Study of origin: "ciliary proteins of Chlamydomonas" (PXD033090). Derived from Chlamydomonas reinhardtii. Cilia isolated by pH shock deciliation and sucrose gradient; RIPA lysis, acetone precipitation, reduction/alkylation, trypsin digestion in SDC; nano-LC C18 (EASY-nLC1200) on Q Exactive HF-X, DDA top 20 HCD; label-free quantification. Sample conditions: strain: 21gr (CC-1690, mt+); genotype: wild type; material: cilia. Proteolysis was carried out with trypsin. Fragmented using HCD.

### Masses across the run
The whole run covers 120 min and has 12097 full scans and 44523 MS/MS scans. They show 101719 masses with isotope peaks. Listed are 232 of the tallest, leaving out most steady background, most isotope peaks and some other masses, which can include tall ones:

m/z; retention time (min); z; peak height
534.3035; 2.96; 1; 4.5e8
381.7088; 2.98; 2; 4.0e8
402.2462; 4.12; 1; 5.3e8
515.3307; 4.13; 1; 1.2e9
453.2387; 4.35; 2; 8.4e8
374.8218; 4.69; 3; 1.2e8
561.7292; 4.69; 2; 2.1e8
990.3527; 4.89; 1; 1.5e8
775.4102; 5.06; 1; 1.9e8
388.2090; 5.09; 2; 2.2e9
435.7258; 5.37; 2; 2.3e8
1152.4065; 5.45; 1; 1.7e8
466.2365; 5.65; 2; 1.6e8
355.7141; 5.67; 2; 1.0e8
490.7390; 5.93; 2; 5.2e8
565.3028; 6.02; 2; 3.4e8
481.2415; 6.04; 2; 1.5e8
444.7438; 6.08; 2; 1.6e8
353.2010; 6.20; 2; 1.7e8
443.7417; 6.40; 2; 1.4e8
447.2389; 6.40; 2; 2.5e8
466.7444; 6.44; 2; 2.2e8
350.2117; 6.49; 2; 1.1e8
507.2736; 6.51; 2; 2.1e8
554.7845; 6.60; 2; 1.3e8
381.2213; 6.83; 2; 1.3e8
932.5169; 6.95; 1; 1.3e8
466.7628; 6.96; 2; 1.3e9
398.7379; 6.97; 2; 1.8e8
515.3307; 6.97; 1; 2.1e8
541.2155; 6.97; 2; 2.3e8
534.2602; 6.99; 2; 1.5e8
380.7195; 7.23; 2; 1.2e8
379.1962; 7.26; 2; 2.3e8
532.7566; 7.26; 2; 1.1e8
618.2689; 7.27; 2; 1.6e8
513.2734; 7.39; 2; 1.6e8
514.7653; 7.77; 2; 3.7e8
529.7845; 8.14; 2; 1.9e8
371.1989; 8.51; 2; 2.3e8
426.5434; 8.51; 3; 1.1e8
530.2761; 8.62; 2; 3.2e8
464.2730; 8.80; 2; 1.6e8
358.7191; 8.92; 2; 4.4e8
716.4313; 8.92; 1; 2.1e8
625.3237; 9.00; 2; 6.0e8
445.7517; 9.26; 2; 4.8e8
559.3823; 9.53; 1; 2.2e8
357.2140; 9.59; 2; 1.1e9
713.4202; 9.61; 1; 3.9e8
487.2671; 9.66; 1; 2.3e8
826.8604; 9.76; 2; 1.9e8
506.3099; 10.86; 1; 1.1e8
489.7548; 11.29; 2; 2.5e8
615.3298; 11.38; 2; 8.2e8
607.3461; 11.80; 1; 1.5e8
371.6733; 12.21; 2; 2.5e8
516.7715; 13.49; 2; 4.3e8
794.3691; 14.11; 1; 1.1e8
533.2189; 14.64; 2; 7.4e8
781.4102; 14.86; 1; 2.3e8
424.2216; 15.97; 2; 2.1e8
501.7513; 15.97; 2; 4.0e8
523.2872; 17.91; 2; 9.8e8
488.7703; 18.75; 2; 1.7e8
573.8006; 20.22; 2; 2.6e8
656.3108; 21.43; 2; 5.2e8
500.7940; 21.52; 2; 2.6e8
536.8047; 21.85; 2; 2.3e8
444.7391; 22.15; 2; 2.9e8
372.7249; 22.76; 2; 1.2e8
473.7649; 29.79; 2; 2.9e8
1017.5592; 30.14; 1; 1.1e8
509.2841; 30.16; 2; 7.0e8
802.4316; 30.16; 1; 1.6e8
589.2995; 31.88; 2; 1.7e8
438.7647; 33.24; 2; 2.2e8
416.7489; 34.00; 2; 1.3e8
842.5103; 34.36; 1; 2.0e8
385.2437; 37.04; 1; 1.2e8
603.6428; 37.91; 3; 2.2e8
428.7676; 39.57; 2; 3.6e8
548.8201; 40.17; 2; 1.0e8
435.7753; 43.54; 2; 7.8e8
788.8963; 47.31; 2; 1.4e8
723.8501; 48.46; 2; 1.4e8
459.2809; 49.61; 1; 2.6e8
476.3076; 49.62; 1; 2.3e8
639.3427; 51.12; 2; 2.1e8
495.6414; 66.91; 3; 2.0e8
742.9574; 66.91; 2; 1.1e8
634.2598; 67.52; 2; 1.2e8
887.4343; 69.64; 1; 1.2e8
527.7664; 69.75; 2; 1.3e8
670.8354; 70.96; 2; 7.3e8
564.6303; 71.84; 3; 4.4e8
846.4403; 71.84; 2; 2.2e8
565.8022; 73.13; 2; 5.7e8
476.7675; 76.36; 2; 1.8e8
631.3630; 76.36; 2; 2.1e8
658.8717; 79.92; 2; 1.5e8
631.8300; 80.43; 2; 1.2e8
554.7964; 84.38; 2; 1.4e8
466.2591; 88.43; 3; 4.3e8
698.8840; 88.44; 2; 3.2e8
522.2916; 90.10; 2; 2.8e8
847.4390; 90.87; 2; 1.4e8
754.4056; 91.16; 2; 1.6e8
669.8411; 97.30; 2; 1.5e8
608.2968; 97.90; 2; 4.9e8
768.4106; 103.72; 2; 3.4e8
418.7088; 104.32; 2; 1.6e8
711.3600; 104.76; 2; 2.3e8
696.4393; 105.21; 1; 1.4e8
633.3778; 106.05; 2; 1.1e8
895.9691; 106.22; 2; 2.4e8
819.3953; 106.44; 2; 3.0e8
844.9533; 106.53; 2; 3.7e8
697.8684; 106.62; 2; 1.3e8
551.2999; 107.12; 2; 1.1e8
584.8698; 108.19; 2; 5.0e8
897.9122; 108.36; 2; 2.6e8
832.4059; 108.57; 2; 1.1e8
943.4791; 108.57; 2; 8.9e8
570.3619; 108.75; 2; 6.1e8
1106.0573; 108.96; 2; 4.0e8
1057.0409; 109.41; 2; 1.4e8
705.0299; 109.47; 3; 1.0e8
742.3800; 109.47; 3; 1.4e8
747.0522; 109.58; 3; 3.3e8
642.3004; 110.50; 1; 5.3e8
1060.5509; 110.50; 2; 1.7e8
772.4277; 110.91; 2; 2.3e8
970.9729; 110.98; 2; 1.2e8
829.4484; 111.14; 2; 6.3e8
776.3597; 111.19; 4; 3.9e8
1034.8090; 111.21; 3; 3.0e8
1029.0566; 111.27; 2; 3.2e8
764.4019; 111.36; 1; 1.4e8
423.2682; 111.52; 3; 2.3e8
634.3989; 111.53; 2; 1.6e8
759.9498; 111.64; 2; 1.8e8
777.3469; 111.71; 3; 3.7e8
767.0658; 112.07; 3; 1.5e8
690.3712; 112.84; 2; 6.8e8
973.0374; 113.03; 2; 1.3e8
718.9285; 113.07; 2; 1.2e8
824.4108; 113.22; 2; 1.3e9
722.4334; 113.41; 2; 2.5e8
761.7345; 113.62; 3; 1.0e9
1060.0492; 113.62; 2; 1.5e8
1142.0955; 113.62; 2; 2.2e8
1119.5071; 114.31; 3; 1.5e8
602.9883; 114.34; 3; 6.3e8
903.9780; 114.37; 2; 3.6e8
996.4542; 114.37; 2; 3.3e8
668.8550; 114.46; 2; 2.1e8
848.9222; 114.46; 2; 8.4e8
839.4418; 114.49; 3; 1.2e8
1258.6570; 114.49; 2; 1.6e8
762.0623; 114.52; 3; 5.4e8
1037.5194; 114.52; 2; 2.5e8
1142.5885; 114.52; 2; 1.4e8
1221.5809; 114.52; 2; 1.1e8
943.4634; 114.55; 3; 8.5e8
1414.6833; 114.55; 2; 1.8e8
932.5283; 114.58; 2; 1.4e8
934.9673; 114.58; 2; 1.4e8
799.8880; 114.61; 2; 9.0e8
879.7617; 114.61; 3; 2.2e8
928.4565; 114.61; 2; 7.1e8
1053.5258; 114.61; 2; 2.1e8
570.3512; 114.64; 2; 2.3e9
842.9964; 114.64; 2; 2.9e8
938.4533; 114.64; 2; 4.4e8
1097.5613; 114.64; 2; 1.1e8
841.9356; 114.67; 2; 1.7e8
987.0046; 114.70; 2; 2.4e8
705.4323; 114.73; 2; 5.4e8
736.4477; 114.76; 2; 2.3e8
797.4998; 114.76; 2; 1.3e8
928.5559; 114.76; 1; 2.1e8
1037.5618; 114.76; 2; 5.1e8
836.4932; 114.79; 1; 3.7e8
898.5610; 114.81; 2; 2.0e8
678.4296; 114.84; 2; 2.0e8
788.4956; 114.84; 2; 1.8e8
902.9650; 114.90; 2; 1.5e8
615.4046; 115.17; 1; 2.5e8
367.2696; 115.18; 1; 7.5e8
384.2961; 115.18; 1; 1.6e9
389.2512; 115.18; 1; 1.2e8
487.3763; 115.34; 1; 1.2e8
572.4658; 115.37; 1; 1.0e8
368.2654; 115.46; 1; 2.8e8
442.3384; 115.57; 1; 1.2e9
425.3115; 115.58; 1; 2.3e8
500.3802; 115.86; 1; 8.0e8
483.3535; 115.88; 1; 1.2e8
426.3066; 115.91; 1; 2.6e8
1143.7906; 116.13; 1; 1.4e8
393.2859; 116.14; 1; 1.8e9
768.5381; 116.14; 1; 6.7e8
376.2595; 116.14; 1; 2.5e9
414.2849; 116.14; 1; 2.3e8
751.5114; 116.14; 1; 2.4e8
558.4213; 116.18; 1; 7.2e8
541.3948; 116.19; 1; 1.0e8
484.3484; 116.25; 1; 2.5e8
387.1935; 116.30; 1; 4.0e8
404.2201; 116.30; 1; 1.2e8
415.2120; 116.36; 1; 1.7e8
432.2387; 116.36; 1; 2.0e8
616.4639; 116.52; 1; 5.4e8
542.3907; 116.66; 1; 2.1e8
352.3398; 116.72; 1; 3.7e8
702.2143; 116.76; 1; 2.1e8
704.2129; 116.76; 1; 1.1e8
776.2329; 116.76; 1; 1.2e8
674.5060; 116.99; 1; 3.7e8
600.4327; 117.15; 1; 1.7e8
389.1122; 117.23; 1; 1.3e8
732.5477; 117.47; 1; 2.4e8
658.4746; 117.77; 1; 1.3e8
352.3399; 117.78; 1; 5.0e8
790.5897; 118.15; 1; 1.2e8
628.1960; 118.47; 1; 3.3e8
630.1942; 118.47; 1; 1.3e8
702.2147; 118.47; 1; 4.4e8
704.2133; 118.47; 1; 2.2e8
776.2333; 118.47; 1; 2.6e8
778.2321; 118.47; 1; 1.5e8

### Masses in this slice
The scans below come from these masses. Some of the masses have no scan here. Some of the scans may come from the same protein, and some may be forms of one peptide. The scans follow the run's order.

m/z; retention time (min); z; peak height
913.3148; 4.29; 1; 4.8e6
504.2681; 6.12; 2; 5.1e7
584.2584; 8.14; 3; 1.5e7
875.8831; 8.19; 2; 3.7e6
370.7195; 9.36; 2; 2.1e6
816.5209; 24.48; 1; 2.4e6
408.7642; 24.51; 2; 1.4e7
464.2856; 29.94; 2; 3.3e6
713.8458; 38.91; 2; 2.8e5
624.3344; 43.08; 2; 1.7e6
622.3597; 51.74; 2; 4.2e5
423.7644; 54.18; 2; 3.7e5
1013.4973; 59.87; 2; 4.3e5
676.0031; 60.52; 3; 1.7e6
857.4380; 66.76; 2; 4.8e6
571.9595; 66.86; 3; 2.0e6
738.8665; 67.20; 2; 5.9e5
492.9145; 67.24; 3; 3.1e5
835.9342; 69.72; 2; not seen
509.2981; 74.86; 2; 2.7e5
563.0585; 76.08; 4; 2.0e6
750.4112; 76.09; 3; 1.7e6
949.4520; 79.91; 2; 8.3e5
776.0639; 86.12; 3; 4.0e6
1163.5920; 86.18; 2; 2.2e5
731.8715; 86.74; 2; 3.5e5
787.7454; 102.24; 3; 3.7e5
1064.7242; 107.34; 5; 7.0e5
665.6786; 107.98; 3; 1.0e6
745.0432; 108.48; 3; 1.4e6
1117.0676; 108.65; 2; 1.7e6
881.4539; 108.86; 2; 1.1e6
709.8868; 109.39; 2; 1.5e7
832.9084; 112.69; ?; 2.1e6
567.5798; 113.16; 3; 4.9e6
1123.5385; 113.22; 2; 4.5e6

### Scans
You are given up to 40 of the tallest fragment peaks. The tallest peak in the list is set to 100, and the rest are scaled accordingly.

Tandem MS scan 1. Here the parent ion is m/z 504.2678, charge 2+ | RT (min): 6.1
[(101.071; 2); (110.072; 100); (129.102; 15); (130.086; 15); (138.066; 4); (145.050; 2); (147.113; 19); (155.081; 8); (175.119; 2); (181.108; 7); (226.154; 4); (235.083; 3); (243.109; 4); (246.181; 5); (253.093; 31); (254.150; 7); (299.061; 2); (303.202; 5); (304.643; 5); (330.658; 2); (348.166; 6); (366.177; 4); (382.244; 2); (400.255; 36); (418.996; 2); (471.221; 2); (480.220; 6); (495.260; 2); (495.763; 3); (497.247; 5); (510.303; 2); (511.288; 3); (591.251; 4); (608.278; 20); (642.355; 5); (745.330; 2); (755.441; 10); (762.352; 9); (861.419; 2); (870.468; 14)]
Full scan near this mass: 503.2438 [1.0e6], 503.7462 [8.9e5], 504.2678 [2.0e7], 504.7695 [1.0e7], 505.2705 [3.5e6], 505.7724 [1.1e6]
What each peak is:
- 101.071: Q immonium
- 110.072: H immonium
- 129.102: y1-H2O
- 130.086: y1-NH3
- 147.113: y1
- 155.081: internal PG
- 235.083: b2-H2O
- 243.109: internal NQ
- 246.181: y2
- 253.093: b2
- 254.150: internal PGV
- 303.202: y3
- 304.643: b5++
- 348.166: b3-H2O
- 366.177: b3
- 382.244: y4-H2O
- 400.255: y4
- 471.221: internal DLNQ
- 480.220: b4
- 495.260: prec-H2O++
- 511.288: y5-NH3
- 591.251: b5-NH3
- 608.278: b5
- 642.355: y6
- 745.330: b7-NH3
- 755.441: y7
- 762.352: b7
- 861.419: b8
- 870.468: y8
Best hit: HDLNQPGVK
Est. probability: 0.99

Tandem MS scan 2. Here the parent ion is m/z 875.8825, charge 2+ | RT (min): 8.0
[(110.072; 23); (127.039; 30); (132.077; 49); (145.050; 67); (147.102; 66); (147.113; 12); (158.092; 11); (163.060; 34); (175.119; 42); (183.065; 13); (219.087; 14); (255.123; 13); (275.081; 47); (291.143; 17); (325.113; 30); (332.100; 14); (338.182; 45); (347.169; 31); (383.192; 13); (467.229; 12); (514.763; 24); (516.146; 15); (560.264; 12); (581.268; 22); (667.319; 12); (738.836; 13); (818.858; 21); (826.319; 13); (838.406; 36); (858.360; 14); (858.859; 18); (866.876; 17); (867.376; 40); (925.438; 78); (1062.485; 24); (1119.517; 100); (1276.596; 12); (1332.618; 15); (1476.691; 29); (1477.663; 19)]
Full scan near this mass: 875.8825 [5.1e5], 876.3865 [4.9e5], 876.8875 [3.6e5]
What each peak is:
- 110.072: H immonium
- 158.092: y1-NH3
- 175.119: y1
- 275.081: b2
- 332.100: b3
- 338.182: y2
- 467.229: y3
- 516.146: b6-NH3
- 560.264: y10++
- 581.268: y4
- 738.836: y15++
- 818.858: y16++
- 826.319: b9
- 838.406: y7
- 866.876: prec-H2O++
- 867.376: prec-NH3++
- 925.438: y8
- 1062.485: y9
- 1119.517: y10
- 1332.618: y13
- 1476.691: y15
Best hit: NC(+57.02)GSGGVGHSGTVNEYR
Est. probability: 0.99

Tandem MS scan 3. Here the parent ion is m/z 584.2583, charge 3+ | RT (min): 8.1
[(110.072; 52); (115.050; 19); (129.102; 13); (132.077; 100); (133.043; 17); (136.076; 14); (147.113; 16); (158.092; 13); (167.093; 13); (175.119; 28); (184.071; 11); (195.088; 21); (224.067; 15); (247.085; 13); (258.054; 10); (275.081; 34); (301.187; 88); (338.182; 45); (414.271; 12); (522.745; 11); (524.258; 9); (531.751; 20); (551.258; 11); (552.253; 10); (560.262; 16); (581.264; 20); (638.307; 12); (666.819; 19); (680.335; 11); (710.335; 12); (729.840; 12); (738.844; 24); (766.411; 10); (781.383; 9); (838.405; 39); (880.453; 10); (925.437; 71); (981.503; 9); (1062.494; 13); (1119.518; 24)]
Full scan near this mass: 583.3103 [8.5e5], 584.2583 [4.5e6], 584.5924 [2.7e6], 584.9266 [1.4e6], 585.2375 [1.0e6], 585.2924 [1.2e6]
Same neutral mass as scan 2, at another charge and at about the same time. Shared peaks include scan 2's y2, y4, y7, y8, y9, y10, y10++ and y15++.
What each peak is:
- 110.072: H immonium
- 115.050: internal GG
- 133.043: C(cam) immonium
- 136.076: Y immonium
- 158.092: y1-NH3
- 167.093: internal GH-CO
- 175.119: y1
- 195.088: internal GH
- 247.085: a2
- 258.054: b2-NH3
- 275.081: b2
- 338.182: y2
- 522.745: y9-H2O++
- 531.751: y9++
- 551.258: y10-H2O++
- 560.262: y10++
- 581.264: y4
- 638.307: y12++
- 666.819: y13++
- 680.335: y5
- 710.335: y14++
- 729.840: y15-H2O++
- 738.844: y15++
- 781.383: y6
- 838.405: y7
- 925.437: y8
- 1062.494: y9
- 1119.518: y10
Best hit: NC(+57.02)GSGGVGHSGTVNEYR
Est. probability: 0.99

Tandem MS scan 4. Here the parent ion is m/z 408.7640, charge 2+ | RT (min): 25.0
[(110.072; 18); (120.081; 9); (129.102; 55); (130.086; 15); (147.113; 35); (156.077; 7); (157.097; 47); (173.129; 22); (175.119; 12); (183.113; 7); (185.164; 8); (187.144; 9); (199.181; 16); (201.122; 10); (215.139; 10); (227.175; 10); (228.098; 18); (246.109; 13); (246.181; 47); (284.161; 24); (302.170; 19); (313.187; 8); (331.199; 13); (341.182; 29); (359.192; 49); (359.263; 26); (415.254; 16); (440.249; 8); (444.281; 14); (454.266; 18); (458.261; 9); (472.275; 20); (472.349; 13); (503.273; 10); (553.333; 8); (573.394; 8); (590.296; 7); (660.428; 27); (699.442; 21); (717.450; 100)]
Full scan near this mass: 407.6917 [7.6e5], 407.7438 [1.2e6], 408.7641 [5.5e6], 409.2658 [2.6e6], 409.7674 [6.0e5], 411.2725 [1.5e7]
What each peak is:
- 129.102: a2
- 130.086: y1-NH3
- 147.113: y1
- 157.097: b2
- 187.144: internal TL-CO
- 199.181: internal LI-CO
- 215.139: internal TL
- 227.175: internal LI
- 228.098: internal GST-H2O
- 246.109: internal GST
- 246.181: y2
- 284.161: internal STL-H2O
- 302.170: internal STL
- 359.192: internal GSTL
- 359.263: y3
- 415.254: internal STLI
- 440.249: b5-H2O
- 458.261: b5
- 472.349: y4
- 553.333: b6-H2O
- 573.394: y5
- 660.428: y6
- 699.442: y7-H2O
- 717.450: y7
Best hit: VGSTLIVK
Est. probability: 0.90
Other contenders: TIVSGLVK, 0.05

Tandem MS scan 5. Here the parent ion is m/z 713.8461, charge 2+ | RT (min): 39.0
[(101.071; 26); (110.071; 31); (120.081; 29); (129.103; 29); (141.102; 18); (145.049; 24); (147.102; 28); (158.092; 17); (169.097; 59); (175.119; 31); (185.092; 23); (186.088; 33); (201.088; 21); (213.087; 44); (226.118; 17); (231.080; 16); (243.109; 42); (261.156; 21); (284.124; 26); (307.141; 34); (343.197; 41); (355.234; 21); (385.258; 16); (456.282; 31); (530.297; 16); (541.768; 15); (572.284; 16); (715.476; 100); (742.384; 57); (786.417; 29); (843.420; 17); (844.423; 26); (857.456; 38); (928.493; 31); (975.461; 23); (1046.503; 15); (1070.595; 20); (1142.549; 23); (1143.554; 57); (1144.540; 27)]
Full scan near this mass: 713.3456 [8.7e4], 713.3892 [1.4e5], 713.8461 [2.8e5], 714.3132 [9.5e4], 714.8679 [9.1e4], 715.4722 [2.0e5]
What each peak is:
- 158.092: y1-NH3
- 175.119: y1
- 185.092: a2
- 213.087: b2
- 284.124: b3
- 742.384: y8
Best hit: DPAPAMTPAEAGAAR isolated at M+1
Est. probability: 0.80

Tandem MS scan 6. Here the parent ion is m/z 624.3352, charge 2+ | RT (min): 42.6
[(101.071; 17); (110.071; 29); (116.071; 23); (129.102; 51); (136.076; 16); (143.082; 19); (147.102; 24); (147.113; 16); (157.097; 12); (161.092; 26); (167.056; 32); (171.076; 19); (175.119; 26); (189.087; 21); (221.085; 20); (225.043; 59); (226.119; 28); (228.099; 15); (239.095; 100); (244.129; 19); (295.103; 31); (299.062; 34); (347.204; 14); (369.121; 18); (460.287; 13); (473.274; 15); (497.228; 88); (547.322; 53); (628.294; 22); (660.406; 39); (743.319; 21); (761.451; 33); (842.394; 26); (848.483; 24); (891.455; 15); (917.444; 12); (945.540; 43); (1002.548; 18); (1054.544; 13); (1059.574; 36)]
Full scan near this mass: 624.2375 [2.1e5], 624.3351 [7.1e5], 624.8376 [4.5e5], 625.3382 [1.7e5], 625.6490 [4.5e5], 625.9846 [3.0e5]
What each peak is:
- 161.092: a2
- 171.076: b2-H2O
- 175.119: y1
- 189.087: b2
- 228.099: b3-H2O
- 347.204: y3
- 460.287: y4
- 473.274: y9++
- 547.322: y5
- 660.406: y6
- 761.451: y7
- 848.483: y8
- 945.540: y9
- 1002.548: y10
- 1059.574: y11
Best hit: STGGPSTLSLTAR
Est. probability: 0.99

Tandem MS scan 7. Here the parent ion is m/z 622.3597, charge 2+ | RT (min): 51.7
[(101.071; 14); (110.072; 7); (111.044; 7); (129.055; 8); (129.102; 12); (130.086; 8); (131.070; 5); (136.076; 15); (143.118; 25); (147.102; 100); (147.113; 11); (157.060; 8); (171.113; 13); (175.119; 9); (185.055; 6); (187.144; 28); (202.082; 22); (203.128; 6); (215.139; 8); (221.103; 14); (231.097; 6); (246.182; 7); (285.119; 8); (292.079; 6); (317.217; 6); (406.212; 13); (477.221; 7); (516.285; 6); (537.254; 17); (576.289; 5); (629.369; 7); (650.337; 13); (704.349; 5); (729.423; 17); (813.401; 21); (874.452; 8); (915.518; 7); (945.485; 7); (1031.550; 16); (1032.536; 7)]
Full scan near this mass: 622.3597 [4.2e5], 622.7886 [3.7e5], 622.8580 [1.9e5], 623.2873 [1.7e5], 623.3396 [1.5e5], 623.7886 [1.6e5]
What each peak is:
- 101.071: Q immonium
- 129.102: y1-H2O
- 130.086: y1-NH3
- 143.118: a2
- 147.113: y1
- 171.113: b2
- 317.217: y3
- 729.423: y7
- 915.518: y9
Best hit: GLGTSVANQVVAK
Est. probability: 0.90
Looks chimeric with: SNTEYIMC(+57.02)VK [z=2] - b2 202.082, y2 246.182, y3 406.212, y4 537.254, y5 650.337, y6 813.401

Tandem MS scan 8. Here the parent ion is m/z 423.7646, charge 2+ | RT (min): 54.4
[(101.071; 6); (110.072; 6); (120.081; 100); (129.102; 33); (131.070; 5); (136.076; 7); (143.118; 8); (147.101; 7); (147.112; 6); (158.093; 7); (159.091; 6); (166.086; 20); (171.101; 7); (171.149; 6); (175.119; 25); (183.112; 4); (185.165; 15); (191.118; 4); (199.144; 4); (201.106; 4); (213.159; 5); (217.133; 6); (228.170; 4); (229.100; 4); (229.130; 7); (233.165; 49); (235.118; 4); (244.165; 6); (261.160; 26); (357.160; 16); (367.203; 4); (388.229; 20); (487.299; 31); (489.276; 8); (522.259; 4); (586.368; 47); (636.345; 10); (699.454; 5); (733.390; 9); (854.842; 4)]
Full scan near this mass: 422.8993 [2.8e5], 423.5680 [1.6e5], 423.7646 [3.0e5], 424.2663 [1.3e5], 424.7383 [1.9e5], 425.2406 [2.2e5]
What each peak is:
- 120.081: F immonium
- 158.093: y1-NH3
- 171.149: internal VV-CO
- 175.119: y1
- 185.165: internal LV-CO
- 199.144: internal VV
- 213.159: internal LV
- 229.130: y2-NH3
- 233.165: a2
- 261.160: b2
- 388.229: y4
- 487.299: y5
- 586.368: y6
- 699.454: y7
Best hit: FLVVAAAR
Est. probability: 0.99

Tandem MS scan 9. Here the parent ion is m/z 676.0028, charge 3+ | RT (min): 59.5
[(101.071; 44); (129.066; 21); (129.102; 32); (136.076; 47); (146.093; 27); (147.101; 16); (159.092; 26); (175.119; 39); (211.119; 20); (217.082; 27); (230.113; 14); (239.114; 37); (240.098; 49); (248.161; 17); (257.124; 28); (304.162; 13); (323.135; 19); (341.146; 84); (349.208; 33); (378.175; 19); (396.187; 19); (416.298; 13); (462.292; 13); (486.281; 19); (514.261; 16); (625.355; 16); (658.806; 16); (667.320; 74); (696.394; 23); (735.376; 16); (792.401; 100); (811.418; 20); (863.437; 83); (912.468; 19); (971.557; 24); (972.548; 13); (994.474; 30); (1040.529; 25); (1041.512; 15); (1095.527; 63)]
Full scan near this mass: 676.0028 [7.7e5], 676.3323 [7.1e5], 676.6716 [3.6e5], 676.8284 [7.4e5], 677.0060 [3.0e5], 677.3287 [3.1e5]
What each peak is:
- 101.071: Q immonium
- 129.102: y1-H2O
- 136.076: Y immonium
- 159.092: W immonium
- 230.113: internal GAT
- 248.161: y2
- 349.208: y3
- 462.292: y4
- 514.261: b4
- 625.355: y5
- 696.394: y6
- 811.418: y7
- 912.468: y8
- 1040.529: y10
Best hit: KQQEWGTQGATDAYLTTK
Est. probability: 0.99
Looks chimeric with: QQTMAGGFNIER [z=2] - y1 175.119, b2 257.124, y2 304.162, y6 735.376, y7 792.401, y8 863.437, y9 994.474, y10 1095.527

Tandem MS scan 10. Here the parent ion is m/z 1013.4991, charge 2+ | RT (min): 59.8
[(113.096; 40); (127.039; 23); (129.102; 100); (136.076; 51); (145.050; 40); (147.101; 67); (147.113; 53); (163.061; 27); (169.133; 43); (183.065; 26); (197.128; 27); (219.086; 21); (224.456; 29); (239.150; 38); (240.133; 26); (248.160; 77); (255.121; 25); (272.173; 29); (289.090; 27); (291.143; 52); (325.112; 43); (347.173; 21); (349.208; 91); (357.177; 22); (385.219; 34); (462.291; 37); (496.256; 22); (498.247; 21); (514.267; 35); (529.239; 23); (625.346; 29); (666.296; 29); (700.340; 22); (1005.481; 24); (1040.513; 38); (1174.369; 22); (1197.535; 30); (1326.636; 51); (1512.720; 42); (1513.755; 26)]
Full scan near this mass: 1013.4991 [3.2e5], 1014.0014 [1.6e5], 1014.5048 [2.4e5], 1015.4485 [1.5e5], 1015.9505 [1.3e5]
The same neutral mass as scan 9, at another charge and at about the same time. Recurring here: that scan's b4, y2, y3, y4, y5 and y10.
What each peak is:
- 129.102: y1-H2O
- 136.076: Y immonium
- 147.113: y1
- 239.150: b2-H2O
- 240.133: b2-NH3
- 248.160: y2
- 349.208: y3
- 385.219: b3
- 462.291: y4
- 496.256: b4-H2O
- 514.267: b4
- 625.346: y5
- 700.340: b5
- 1040.513: y10
- 1326.636: y13
- 1512.720: y14
Best hit: KQQEWGTQGATDAYLTTK
Est. probability: 0.99

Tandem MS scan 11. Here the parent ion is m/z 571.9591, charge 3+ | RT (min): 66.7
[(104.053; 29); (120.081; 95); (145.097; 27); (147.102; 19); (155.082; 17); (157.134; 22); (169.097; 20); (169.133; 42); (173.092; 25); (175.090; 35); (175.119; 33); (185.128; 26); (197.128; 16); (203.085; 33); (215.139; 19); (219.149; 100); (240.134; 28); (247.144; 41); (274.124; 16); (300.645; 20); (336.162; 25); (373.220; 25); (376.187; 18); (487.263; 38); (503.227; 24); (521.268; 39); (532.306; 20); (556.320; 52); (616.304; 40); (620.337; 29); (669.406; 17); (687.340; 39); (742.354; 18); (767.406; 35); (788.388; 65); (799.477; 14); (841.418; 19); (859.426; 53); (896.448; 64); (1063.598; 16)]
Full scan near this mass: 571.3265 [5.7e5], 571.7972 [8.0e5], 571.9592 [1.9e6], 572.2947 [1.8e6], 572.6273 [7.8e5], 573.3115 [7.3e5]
What each peak is:
- 104.053: M immonium
- 175.090: a2
- 175.119: y1
- 203.085: b2
- 240.134: internal PAA
- 274.124: b3
- 373.220: y3
- 487.263: y4
- 503.227: b5
- 616.304: y5
- 687.340: y6
- 742.354: b8
- 788.388: y7
- 841.418: y8-H2O
- 859.426: y8
Best hit: MAATQPAALATAENPTR
Est. probability: 0.99

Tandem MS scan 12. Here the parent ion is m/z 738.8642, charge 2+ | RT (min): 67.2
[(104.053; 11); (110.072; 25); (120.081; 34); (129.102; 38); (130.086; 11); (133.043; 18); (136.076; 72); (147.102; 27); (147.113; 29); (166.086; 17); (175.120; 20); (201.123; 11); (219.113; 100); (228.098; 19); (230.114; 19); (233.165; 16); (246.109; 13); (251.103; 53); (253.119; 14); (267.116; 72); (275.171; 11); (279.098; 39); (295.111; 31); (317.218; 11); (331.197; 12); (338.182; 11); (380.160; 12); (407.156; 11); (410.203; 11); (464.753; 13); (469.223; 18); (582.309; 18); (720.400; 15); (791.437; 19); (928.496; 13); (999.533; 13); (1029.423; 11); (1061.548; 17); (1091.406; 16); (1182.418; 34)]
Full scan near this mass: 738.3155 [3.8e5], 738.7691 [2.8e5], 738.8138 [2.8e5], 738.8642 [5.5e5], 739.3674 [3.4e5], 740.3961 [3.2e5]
What each peak is:
- 110.072: H immonium
- 120.081: F immonium
- 129.102: y1-H2O
- 130.086: y1-NH3
- 136.076: Y immonium
- 147.113: y1
- 251.103: a2
- 279.098: b2
- 317.218: y3
- 407.156: b4
- 464.753: y8++
- 720.400: y6
- 791.437: y7
- 928.496: y8
- 999.533: y9
Best hit: DYAGAAHAFQQGLK
Est. probability: 0.99

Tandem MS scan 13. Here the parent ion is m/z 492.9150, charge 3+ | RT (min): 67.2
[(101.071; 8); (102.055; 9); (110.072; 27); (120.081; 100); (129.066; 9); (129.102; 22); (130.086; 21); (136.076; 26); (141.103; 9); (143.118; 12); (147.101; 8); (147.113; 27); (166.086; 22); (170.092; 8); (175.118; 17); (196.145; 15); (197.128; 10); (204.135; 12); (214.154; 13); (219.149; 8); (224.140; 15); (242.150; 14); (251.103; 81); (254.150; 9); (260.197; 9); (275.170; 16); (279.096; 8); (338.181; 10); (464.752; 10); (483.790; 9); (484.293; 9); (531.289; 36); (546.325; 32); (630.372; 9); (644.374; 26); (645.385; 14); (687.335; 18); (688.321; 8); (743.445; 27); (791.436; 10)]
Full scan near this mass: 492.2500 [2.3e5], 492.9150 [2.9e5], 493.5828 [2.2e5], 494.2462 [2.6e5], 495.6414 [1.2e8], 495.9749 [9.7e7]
Same neutral mass as scan 12, at another charge and at about the same time. Shared peaks include that scan's b2, y1, y7 and y8++.
What each peak is:
- 101.071: Q immonium
- 110.072: H immonium
- 120.081: F immonium
- 129.066: internal AG
- 129.102: y1-H2O
- 130.086: y1-NH3
- 136.076: Y immonium
- 147.113: y1
- 251.103: a2
- 260.197: y2
- 279.096: b2
- 464.752: y8++
- 791.436: y7
Best hit: DYAGAAHAFQQGLK
Est. probability: 0.90

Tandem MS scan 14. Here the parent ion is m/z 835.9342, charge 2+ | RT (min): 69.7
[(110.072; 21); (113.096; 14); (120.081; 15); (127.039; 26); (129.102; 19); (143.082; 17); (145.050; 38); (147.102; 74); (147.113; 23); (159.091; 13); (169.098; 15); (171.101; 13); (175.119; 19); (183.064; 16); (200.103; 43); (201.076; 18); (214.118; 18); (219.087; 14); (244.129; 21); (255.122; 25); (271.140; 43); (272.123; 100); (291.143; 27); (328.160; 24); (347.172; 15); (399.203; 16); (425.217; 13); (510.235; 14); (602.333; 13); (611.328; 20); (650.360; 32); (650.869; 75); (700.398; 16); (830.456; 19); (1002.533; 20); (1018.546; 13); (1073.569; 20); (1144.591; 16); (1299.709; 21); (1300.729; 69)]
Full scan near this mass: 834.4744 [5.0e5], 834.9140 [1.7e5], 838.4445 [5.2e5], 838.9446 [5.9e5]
What each peak is:
- 129.102: y1-H2O
- 147.113: y1
- 328.160: b5
- 399.203: b6
- 1002.533: y10
- 1073.569: y11
- 1144.591: y12
Best hit: GGAAAAGAAADTGRGKPGSK
Est. probability: 0.70
Other contenders: AQAAANAAATAAAN(+0.98)AAAAAK, 0.10

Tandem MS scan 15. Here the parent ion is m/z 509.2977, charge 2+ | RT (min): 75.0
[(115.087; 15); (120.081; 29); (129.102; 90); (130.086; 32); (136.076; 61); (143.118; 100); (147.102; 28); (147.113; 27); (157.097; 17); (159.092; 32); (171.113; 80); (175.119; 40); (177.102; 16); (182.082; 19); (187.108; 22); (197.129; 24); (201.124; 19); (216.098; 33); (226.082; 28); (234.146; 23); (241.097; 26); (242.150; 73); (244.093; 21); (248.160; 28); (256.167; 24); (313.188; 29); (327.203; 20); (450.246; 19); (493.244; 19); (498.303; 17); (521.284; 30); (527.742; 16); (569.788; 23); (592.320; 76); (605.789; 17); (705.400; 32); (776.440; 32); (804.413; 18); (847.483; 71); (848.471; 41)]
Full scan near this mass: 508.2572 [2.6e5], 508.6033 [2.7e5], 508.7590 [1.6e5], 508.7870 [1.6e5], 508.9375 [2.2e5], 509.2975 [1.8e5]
What each peak is:
- 120.081: F immonium
- 143.118: a2
- 171.113: b2
- 175.119: y1
- 242.150: b3
- 256.167: internal AAL
- 313.188: b4
- 327.203: internal AALA
- 450.246: y4
- 521.284: y5
- 592.320: y6
- 705.400: y7
- 776.440: y8
- 847.483: y9
Best hit: AVAALAAAGFR
Est. probability: 0.99

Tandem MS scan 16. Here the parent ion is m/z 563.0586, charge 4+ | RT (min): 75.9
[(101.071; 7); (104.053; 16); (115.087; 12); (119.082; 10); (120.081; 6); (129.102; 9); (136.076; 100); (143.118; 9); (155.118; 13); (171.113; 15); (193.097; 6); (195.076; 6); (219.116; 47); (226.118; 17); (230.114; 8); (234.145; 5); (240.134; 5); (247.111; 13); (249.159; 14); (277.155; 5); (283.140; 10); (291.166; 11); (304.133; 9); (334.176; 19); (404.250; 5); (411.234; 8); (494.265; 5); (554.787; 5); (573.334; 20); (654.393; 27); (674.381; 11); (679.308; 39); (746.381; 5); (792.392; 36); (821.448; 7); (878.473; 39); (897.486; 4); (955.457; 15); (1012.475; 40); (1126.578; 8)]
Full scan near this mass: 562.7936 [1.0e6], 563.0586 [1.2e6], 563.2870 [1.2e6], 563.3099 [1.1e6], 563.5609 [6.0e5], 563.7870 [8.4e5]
What each peak is:
- 101.071: Q immonium
- 104.053: M immonium
- 129.102: y1-H2O
- 230.114: b2
- 554.787: b11-H2O++
- 654.393: y6
- 1126.578: b11
Best hit: TQTLRPLGDSGLMPQPGQKPK
Est. probability: 0.60

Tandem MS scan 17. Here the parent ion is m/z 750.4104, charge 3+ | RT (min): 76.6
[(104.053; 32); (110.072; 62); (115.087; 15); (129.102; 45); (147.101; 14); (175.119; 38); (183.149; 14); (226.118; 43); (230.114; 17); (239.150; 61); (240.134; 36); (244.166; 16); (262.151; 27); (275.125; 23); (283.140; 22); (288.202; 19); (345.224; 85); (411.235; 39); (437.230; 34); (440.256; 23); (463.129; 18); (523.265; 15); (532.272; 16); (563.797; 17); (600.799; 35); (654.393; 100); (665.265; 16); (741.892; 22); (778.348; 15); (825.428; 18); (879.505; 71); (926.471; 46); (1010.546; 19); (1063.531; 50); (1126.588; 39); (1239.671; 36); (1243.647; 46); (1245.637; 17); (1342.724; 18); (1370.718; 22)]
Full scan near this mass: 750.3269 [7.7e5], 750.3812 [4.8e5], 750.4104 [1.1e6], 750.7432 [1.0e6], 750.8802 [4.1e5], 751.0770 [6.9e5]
What each peak is:
- 104.053: M immonium
- 129.102: y1-H2O
- 230.114: b2
- 244.166: y2
- 283.140: internal QPG
- 411.235: internal PGQK
- 440.256: y8++
- 563.797: b11++
- 654.393: y6
- 879.505: y8
- 1010.546: y9
- 1126.588: b11
- 1239.671: b12
- 1342.724: a13
- 1370.718: b13
Best hit: TQTLRPLGDSGLMPQPGQKPK
Est. probability: 0.90

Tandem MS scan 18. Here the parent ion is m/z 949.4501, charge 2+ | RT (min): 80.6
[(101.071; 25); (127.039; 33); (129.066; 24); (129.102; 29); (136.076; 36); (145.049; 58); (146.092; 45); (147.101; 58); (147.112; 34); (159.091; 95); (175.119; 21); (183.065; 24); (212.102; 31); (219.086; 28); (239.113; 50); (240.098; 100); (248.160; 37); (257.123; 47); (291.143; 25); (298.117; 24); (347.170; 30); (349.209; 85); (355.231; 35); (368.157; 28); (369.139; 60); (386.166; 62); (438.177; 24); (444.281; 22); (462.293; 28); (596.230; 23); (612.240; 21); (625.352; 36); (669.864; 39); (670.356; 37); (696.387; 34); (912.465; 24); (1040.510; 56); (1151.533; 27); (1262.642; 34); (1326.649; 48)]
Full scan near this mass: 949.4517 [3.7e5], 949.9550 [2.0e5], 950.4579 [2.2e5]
Relative to scan 10, this peptide measures about 128.10 Da lighter. Recurring here: that scan's y1, y2, y3, y4, y5, y10 and y13. Moved by the same mass: that scan's b3 to 257.123 (b2 here), b4 to 386.166 (b3 here).
What each peak is:
- 101.071: a1
- 129.066: internal GA
- 129.102: y1-H2O
- 136.076: Y immonium
- 147.112: y1
- 159.091: W immonium
- 239.113: b2-H2O
- 240.098: b2-NH3
- 248.160: y2
- 257.123: b2
- 349.209: y3
- 368.157: b3-H2O
- 369.139: b3-NH3
- 386.166: b3
- 444.281: y4-H2O
- 462.293: y4
- 612.240: b5-NH3
- 625.352: y5
- 696.387: y6
- 912.465: y8
- 1040.510: y10
- 1326.649: y13
Best hit: QQEWGTQGATDAYLTTK
Est. probability: 0.99

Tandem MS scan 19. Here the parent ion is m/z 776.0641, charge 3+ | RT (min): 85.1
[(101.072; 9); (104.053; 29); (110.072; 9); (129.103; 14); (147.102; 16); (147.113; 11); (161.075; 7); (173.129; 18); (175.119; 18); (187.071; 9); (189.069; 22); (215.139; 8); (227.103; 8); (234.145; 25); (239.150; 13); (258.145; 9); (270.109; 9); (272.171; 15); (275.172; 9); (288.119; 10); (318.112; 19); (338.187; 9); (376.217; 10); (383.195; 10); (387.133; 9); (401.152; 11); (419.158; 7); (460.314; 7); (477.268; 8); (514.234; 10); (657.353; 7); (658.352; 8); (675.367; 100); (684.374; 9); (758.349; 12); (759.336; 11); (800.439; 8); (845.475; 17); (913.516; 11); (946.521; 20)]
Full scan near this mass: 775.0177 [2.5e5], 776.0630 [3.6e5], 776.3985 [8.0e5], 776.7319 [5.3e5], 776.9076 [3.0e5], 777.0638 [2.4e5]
What each peak is:
- 101.072: Q immonium
- 104.053: M immonium
- 110.072: H immonium
- 129.103: y1-H2O
- 147.113: y1
- 161.075: a2
- 187.071: internal GE
- 189.069: b2
- 215.139: internal TI
- 258.145: y2-NH3
- 270.109: internal GET-H2O
- 275.172: y2
- 288.119: internal GET
- 318.112: b3
- 338.187: y6++
- 376.217: y3
- 401.152: b4-H2O
- 419.158: b4
- 477.268: y4
- 514.234: b5-H2O
- 657.353: y6-H2O
- 675.367: y6
- 845.475: y8
- 946.521: y9
Best hit: MGETILSHTGPGAQTGIPTTTQK
Est. probability: 0.90

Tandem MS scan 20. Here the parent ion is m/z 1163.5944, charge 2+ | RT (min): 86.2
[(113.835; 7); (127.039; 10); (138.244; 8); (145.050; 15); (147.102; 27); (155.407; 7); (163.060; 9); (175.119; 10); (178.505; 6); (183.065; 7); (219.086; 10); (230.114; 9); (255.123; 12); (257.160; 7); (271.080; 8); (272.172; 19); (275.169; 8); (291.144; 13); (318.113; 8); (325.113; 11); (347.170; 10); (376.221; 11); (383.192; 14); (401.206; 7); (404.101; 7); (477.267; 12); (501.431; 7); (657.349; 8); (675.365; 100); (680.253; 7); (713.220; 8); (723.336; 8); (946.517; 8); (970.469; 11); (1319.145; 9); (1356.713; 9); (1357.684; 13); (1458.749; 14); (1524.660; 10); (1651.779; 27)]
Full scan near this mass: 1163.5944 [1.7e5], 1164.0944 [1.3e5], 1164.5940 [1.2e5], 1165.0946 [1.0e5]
The same neutral mass as scan 19, in a different charge state. The peaks in common include scan 19's b3, y2, y3, y4, y6 and y9.
What each peak is:
- 257.160: y2-H2O
- 275.169: y2
- 318.113: b3
- 376.221: y3
- 401.206: internal GETI
- 477.267: y4
- 657.349: y6-H2O
- 675.365: y6
- 946.517: y9
- 970.469: b9
- 1356.713: y14
- 1651.779: b17
Best hit: MGETILSHTGPGAQTGIPTTTQK
Est. probability: 0.90

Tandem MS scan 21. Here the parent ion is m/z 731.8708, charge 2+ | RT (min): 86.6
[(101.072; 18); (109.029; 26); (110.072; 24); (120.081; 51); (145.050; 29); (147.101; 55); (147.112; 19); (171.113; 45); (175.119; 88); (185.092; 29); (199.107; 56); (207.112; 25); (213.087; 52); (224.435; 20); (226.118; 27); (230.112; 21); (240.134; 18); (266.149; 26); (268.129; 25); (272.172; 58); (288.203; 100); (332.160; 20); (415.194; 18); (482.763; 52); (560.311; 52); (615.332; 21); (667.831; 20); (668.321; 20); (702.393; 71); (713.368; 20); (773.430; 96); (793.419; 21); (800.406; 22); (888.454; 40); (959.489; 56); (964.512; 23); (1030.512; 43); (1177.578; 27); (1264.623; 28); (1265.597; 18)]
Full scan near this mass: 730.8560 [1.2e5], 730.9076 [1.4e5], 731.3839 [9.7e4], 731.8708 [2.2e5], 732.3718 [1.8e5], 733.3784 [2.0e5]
What each peak is:
- 120.081: F immonium
- 171.113: a2
- 175.119: y1
- 185.092: internal PS
- 199.107: b2
- 240.134: internal APA
- 266.149: internal PAP
- 268.129: b3-H2O
- 332.160: internal PSF
- 415.194: b4-H2O
- 702.393: y6
- 773.430: y7
- 888.454: y8
- 959.489: y9
- 1030.512: y10
- 1177.578: y11
- 1264.623: y12
Best hit: TPSFAADAPAPVYR
Est. probability: 0.99

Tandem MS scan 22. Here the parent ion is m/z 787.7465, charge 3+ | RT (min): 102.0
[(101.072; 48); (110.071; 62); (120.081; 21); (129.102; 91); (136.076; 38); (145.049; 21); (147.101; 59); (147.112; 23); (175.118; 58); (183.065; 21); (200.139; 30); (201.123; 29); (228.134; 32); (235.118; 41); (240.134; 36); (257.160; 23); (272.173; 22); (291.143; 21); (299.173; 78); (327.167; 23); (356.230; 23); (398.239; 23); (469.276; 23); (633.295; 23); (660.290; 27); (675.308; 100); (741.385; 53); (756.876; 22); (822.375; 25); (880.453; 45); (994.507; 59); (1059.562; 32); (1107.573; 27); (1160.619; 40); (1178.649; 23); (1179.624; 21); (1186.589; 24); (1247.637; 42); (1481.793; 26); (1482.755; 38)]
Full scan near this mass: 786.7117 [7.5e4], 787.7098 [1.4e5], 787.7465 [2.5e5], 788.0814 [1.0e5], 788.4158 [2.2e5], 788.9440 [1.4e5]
What each peak is:
- 101.072: Q immonium
- 110.071: H immonium
- 120.081: b2-H2O++
- 136.076: Y immonium
- 175.118: y1
- 240.134: b2-NH3
- 257.160: b2
- 356.230: b3
- 741.385: y15++
- 880.453: b7
- 994.507: y19-H2O++
- 1059.562: y11
- 1160.619: y12
- 1247.637: y13
Best hit: KQVDYFVPHSTGGPSTLSLTAR
Est. probability: 0.90

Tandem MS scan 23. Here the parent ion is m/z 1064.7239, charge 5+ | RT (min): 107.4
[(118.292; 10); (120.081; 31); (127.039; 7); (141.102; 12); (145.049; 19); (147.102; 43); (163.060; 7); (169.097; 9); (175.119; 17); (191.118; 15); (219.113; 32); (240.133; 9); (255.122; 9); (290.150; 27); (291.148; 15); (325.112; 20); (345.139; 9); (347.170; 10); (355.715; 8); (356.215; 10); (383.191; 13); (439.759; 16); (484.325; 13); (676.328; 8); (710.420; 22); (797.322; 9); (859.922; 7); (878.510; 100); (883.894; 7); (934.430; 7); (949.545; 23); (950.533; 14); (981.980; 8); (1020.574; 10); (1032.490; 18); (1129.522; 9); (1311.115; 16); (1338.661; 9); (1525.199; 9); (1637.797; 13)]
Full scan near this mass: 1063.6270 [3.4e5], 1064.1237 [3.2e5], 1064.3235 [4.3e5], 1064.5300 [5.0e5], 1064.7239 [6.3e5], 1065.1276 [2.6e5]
What each peak is: no assignments
Best hit: unidentified

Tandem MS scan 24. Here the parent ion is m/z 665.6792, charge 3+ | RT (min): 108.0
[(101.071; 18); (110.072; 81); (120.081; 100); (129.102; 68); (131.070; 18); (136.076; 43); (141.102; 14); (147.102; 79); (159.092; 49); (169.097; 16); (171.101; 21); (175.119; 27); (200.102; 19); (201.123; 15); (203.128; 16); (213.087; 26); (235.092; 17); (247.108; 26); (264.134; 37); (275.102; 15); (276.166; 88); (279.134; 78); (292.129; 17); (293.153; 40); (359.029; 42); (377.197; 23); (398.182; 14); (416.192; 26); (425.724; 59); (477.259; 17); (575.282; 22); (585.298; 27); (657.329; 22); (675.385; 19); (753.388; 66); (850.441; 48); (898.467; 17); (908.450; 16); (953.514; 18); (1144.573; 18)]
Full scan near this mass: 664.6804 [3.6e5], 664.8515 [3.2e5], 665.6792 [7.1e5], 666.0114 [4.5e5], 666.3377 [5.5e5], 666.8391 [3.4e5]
What each peak is:
- 110.072: H immonium
- 120.081: F immonium
- 141.102: internal AP-CO
- 169.097: internal AP
- 175.119: y1
- 213.087: internal PD
- 276.166: y2
- 293.153: y5++
- 377.197: y7++
- 425.724: y8++
- 575.282: internal PPAPPD
- 585.298: y5
- 753.388: y7
- 850.441: y8
- 1144.573: b11
Best hit: LIGHPSSFSFAPPAPPDTR isolated at M+1
Est. probability: 0.90

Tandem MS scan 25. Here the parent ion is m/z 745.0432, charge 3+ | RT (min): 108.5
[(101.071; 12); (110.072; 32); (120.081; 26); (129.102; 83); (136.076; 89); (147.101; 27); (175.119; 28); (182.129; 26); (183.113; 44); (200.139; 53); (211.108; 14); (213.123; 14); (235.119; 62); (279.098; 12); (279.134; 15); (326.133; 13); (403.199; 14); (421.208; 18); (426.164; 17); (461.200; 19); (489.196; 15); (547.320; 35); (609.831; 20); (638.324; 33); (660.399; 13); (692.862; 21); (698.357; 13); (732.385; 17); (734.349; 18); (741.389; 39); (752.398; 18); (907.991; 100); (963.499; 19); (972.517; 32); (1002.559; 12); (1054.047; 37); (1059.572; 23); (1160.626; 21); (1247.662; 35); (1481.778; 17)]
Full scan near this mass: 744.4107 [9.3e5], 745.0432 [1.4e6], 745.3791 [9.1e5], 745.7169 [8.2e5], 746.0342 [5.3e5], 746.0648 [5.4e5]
Against scan 22, this peptide measures about 128.11 Da lighter. The peaks in common include scan 22's y1, y11, y12, y13 and y15++.
What each peak is:
- 101.071: a1
- 110.072: H immonium
- 120.081: F immonium
- 136.076: Y immonium
- 175.119: y1
- 200.139: a2
- 211.108: b2-NH3
- 235.119: internal PH
- 279.098: internal DY
- 326.133: b3-NH3
- 426.164: internal DYF
- 489.196: b4-NH3
- 547.320: y5
- 660.399: y6
- 692.862: y14++
- 732.385: y15-H2O++
- 734.349: b6-H2O
- 741.389: y15++
- 1002.559: y10
- 1059.572: y11
- 1160.626: y12
- 1247.662: y13
- 1481.778: y15
Best hit: QVDYFVPHSTGGPSTLSLTAR
Est. probability: 0.90

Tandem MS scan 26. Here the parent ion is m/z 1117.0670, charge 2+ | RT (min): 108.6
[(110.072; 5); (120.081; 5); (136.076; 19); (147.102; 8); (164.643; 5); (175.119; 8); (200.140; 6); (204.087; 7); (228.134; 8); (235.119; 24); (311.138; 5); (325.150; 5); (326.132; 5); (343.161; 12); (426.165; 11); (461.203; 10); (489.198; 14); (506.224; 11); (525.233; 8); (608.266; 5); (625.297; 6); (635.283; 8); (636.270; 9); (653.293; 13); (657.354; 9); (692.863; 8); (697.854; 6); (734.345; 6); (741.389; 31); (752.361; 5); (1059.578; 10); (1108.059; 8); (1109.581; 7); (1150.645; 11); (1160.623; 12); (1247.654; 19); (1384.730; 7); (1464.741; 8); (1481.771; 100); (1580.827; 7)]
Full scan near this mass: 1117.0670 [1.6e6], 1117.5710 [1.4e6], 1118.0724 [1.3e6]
The same neutral mass as scan 25, in a different charge state and at about the same time. Recurring here: scan 25's y1, y11, y12, y13, y14++, y15 and y15++.
What each peak is:
- 110.072: H immonium
- 120.081: F immonium
- 136.076: Y immonium
- 175.119: y1
- 200.140: a2
- 228.134: b2
- 235.119: internal PH
- 311.138: internal YF
- 325.150: b3-H2O
- 326.132: b3-NH3
- 343.161: b3
- 426.165: internal DYF
- 489.198: b4-NH3
- 506.224: b4
- 525.233: internal VDYF
- 625.297: a5
- 635.283: b5-H2O
- 636.270: b5-NH3
- 653.293: b5
- 692.863: y14++
- 734.345: b6-H2O
- 741.389: y15++
- 752.361: b6
- 1059.578: y11
- 1108.059: prec-H2O++
- 1160.623: y12
- 1247.654: y13
- 1464.741: y15-NH3
- 1481.771: y15
- 1580.827: y16
Best hit: QVDYFVPHSTGGPSTLSLTAR
Est. probability: 0.99

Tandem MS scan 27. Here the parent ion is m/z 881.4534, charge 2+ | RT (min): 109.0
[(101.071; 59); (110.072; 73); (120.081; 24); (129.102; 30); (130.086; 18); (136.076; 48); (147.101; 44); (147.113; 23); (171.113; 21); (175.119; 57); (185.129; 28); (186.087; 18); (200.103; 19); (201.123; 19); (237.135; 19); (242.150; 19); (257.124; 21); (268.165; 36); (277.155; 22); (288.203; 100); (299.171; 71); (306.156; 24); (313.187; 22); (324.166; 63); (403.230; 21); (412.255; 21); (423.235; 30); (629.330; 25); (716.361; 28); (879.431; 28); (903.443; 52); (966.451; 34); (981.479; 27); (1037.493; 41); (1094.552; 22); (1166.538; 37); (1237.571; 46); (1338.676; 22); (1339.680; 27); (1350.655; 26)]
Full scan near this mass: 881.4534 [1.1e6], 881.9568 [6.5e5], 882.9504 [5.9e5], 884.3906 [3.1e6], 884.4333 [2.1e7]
What each peak is:
- 101.071: Q immonium
- 136.076: Y immonium
- 171.113: b2
- 175.119: y1
- 185.129: internal LA
- 200.103: internal AQ
- 242.150: internal QL
- 288.203: y2
- 299.171: b3
- 313.187: internal AQL
- 403.230: y3
- 412.255: b4
- 629.330: y5
- 716.361: y6
- 879.431: y7
- 966.451: y8
- 1037.493: y9
- 1166.538: y10
- 1237.571: y11
- 1350.655: y12
Best hit: VAQLLAEASYSPEDIR
Est. probability: 0.99

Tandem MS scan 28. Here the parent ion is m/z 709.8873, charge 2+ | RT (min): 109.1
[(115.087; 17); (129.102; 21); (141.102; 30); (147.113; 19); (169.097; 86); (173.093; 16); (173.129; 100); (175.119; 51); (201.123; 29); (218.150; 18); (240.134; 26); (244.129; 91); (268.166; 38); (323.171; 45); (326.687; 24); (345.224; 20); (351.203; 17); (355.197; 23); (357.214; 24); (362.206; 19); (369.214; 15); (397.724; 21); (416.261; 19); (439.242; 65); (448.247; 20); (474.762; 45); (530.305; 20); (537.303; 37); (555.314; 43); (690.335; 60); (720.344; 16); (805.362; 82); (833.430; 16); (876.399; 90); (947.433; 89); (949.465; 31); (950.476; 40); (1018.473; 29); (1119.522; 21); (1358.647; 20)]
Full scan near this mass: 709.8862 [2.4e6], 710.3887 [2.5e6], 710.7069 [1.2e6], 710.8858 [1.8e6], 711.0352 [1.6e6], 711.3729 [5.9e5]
What each peak is:
- 129.102: y1-H2O
- 147.113: y1
- 201.123: y2-NH3
- 218.150: y2
- 244.129: b3
- 357.214: b4
Best hit: SGVLIGNFVENAAK
Est. probability: 0.90

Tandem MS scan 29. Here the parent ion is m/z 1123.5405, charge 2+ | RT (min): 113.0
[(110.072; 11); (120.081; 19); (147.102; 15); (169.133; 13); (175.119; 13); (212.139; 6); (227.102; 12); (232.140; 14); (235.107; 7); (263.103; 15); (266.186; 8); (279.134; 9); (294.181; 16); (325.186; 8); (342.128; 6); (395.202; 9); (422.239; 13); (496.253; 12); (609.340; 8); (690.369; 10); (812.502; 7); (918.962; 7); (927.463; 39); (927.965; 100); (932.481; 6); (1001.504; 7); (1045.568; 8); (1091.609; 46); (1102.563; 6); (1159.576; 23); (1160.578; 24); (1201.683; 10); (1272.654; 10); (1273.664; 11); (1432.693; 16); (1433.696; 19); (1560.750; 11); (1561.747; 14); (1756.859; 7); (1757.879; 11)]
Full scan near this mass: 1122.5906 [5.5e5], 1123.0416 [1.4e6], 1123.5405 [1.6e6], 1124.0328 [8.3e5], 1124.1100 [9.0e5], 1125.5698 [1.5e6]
What each peak is:
- 120.081: F immonium
- 175.119: y1
- 232.140: y2
- 235.107: a2
- 263.103: b2
- 294.181: internal PPV
- 325.186: internal PVQ
- 342.128: internal DEP
- 395.202: y3
- 422.239: internal PPVQ
- 496.253: y4
- 609.340: y5
- 918.962: y16-NH3++
- 927.463: y16++
- 927.965: y16++ isotope
- 1001.504: y8
- 1102.563: y9
- 1159.576: y10
- 1160.578: y10 isotope
- 1272.654: y11
- 1273.664: y11 isotope
- 1432.693: y12
- 1433.696: y12 isotope
- 1560.750: y13
- 1561.747: y13 isotope
- 1756.859: y15
Best hit: FDEPPVQC(+57.02)LGTTYQLTYGR isolated at M+1
Est. probability: 0.99

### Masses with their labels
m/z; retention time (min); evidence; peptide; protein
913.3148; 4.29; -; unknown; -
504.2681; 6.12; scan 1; HDLNQPGVK; Uncharacterized protein (A8JC52)
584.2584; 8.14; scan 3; NC(+57.02)GSGGVGHSGTVNEYR; Uncharacterized protein (A8JC52)
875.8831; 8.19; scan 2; NC(+57.02)GSGGVGHSGTVNEYR; Uncharacterized protein (A8JC52)
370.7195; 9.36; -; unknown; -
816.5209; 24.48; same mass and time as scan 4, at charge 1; VGSTLIVK; Uncharacterized protein (A0A2K3DCH9)
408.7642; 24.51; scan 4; VGSTLIVK; Uncharacterized protein (A0A2K3DCH9)
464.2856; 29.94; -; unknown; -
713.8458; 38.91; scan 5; DPAPAMTPAEAGAAR isolated at M+1 (uncertain); Uncharacterized protein (A0A2K3DUU5), if the peptide is right
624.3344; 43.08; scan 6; STGGPSTLSLTAR; Uncharacterized protein (A8JC52)
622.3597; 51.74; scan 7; GLGTSVANQVVAK; Uncharacterized protein (A0A2K3DUU5)
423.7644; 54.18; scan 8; FLVVAAAR; Uncharacterized protein (A0A2K3DUU5)
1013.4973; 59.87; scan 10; KQQEWGTQGATDAYLTTK; Uncharacterized protein (A8JC52)
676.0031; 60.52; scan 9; KQQEWGTQGATDAYLTTK; Uncharacterized protein (A8JC52)
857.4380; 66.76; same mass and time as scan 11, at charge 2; MAATQPAALATAENPTR; Uncharacterized protein (A8JC52)
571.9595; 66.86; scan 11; MAATQPAALATAENPTR; Uncharacterized protein (A8JC52)
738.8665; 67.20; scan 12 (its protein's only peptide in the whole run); DYAGAAHAFQQGLK; Uncharacterized protein (A0A2K3DBR2) (rests on one peptide)
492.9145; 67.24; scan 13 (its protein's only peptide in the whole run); DYAGAAHAFQQGLK; Uncharacterized protein (A0A2K3DBR2) (rests on one peptide)
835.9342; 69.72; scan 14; GGAAAAGAAADTGRGKPGSK (uncertain); -
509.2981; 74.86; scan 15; AVAALAAAGFR; Uncharacterized protein (A0A2K3DUU5)
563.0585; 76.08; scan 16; TQTLRPLGDSGLMPQPGQKPK (uncertain); Uncharacterized protein (A8JC52), if the peptide is right
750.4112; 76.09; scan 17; TQTLRPLGDSGLMPQPGQKPK; Uncharacterized protein (A8JC52)
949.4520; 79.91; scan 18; QQEWGTQGATDAYLTTK; Uncharacterized protein (A8JC52)
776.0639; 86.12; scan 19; MGETILSHTGPGAQTGIPTTTQK; Uncharacterized protein (A8JC52)
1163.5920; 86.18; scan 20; MGETILSHTGPGAQTGIPTTTQK; Uncharacterized protein (A8JC52)
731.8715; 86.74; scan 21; TPSFAADAPAPVYR; Uncharacterized protein (A0A2K3DUU5)
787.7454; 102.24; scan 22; KQVDYFVPHSTGGPSTLSLTAR; Uncharacterized protein (A8JC52)
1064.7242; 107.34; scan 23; unknown; -
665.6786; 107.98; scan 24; LIGHPSSFSFAPPAPPDTR isolated at M+1; Uncharacterized protein (A0A2K3DUU5)
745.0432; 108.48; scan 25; QVDYFVPHSTGGPSTLSLTAR; Uncharacterized protein (A8JC52)
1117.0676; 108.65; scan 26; QVDYFVPHSTGGPSTLSLTAR; Uncharacterized protein (A8JC52)
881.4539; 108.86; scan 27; VAQLLAEASYSPEDIR; Uncharacterized protein (A0A2K3DUU5)
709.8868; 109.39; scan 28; SGVLIGNFVENAAK; Uncharacterized protein (A8JC52)
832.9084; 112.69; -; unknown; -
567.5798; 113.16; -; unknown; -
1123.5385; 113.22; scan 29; FDEPPVQC(+57.02)LGTTYQLTYGR isolated at M+1; Uncharacterized protein (A8JC52)

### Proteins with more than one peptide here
- Scans 1, 2, 3, 6, 9, 10, 11, 17, 18, 19, 20, 22, 25, 26, 28 and 29: 12 peptides of Uncharacterized protein (CHLRE_11g469000v5, A8JC52). These scans cover residues 9-39, 44-66, 86-94, 104-122 and 139-216 of its 238 residues. Scan 16 may belong here too.
- Scans 7, 8, 15, 21, 24 and 27: 6 peptides of Uncharacterized protein (CHLRE_04g228550v5, A0A2K3DUU5). These scans cover residues 62-75, 125-137, 1237-1247, 2450-2468, 2631-2646 and 3124-3131 of its 3679 residues. Scan 5 may belong here too.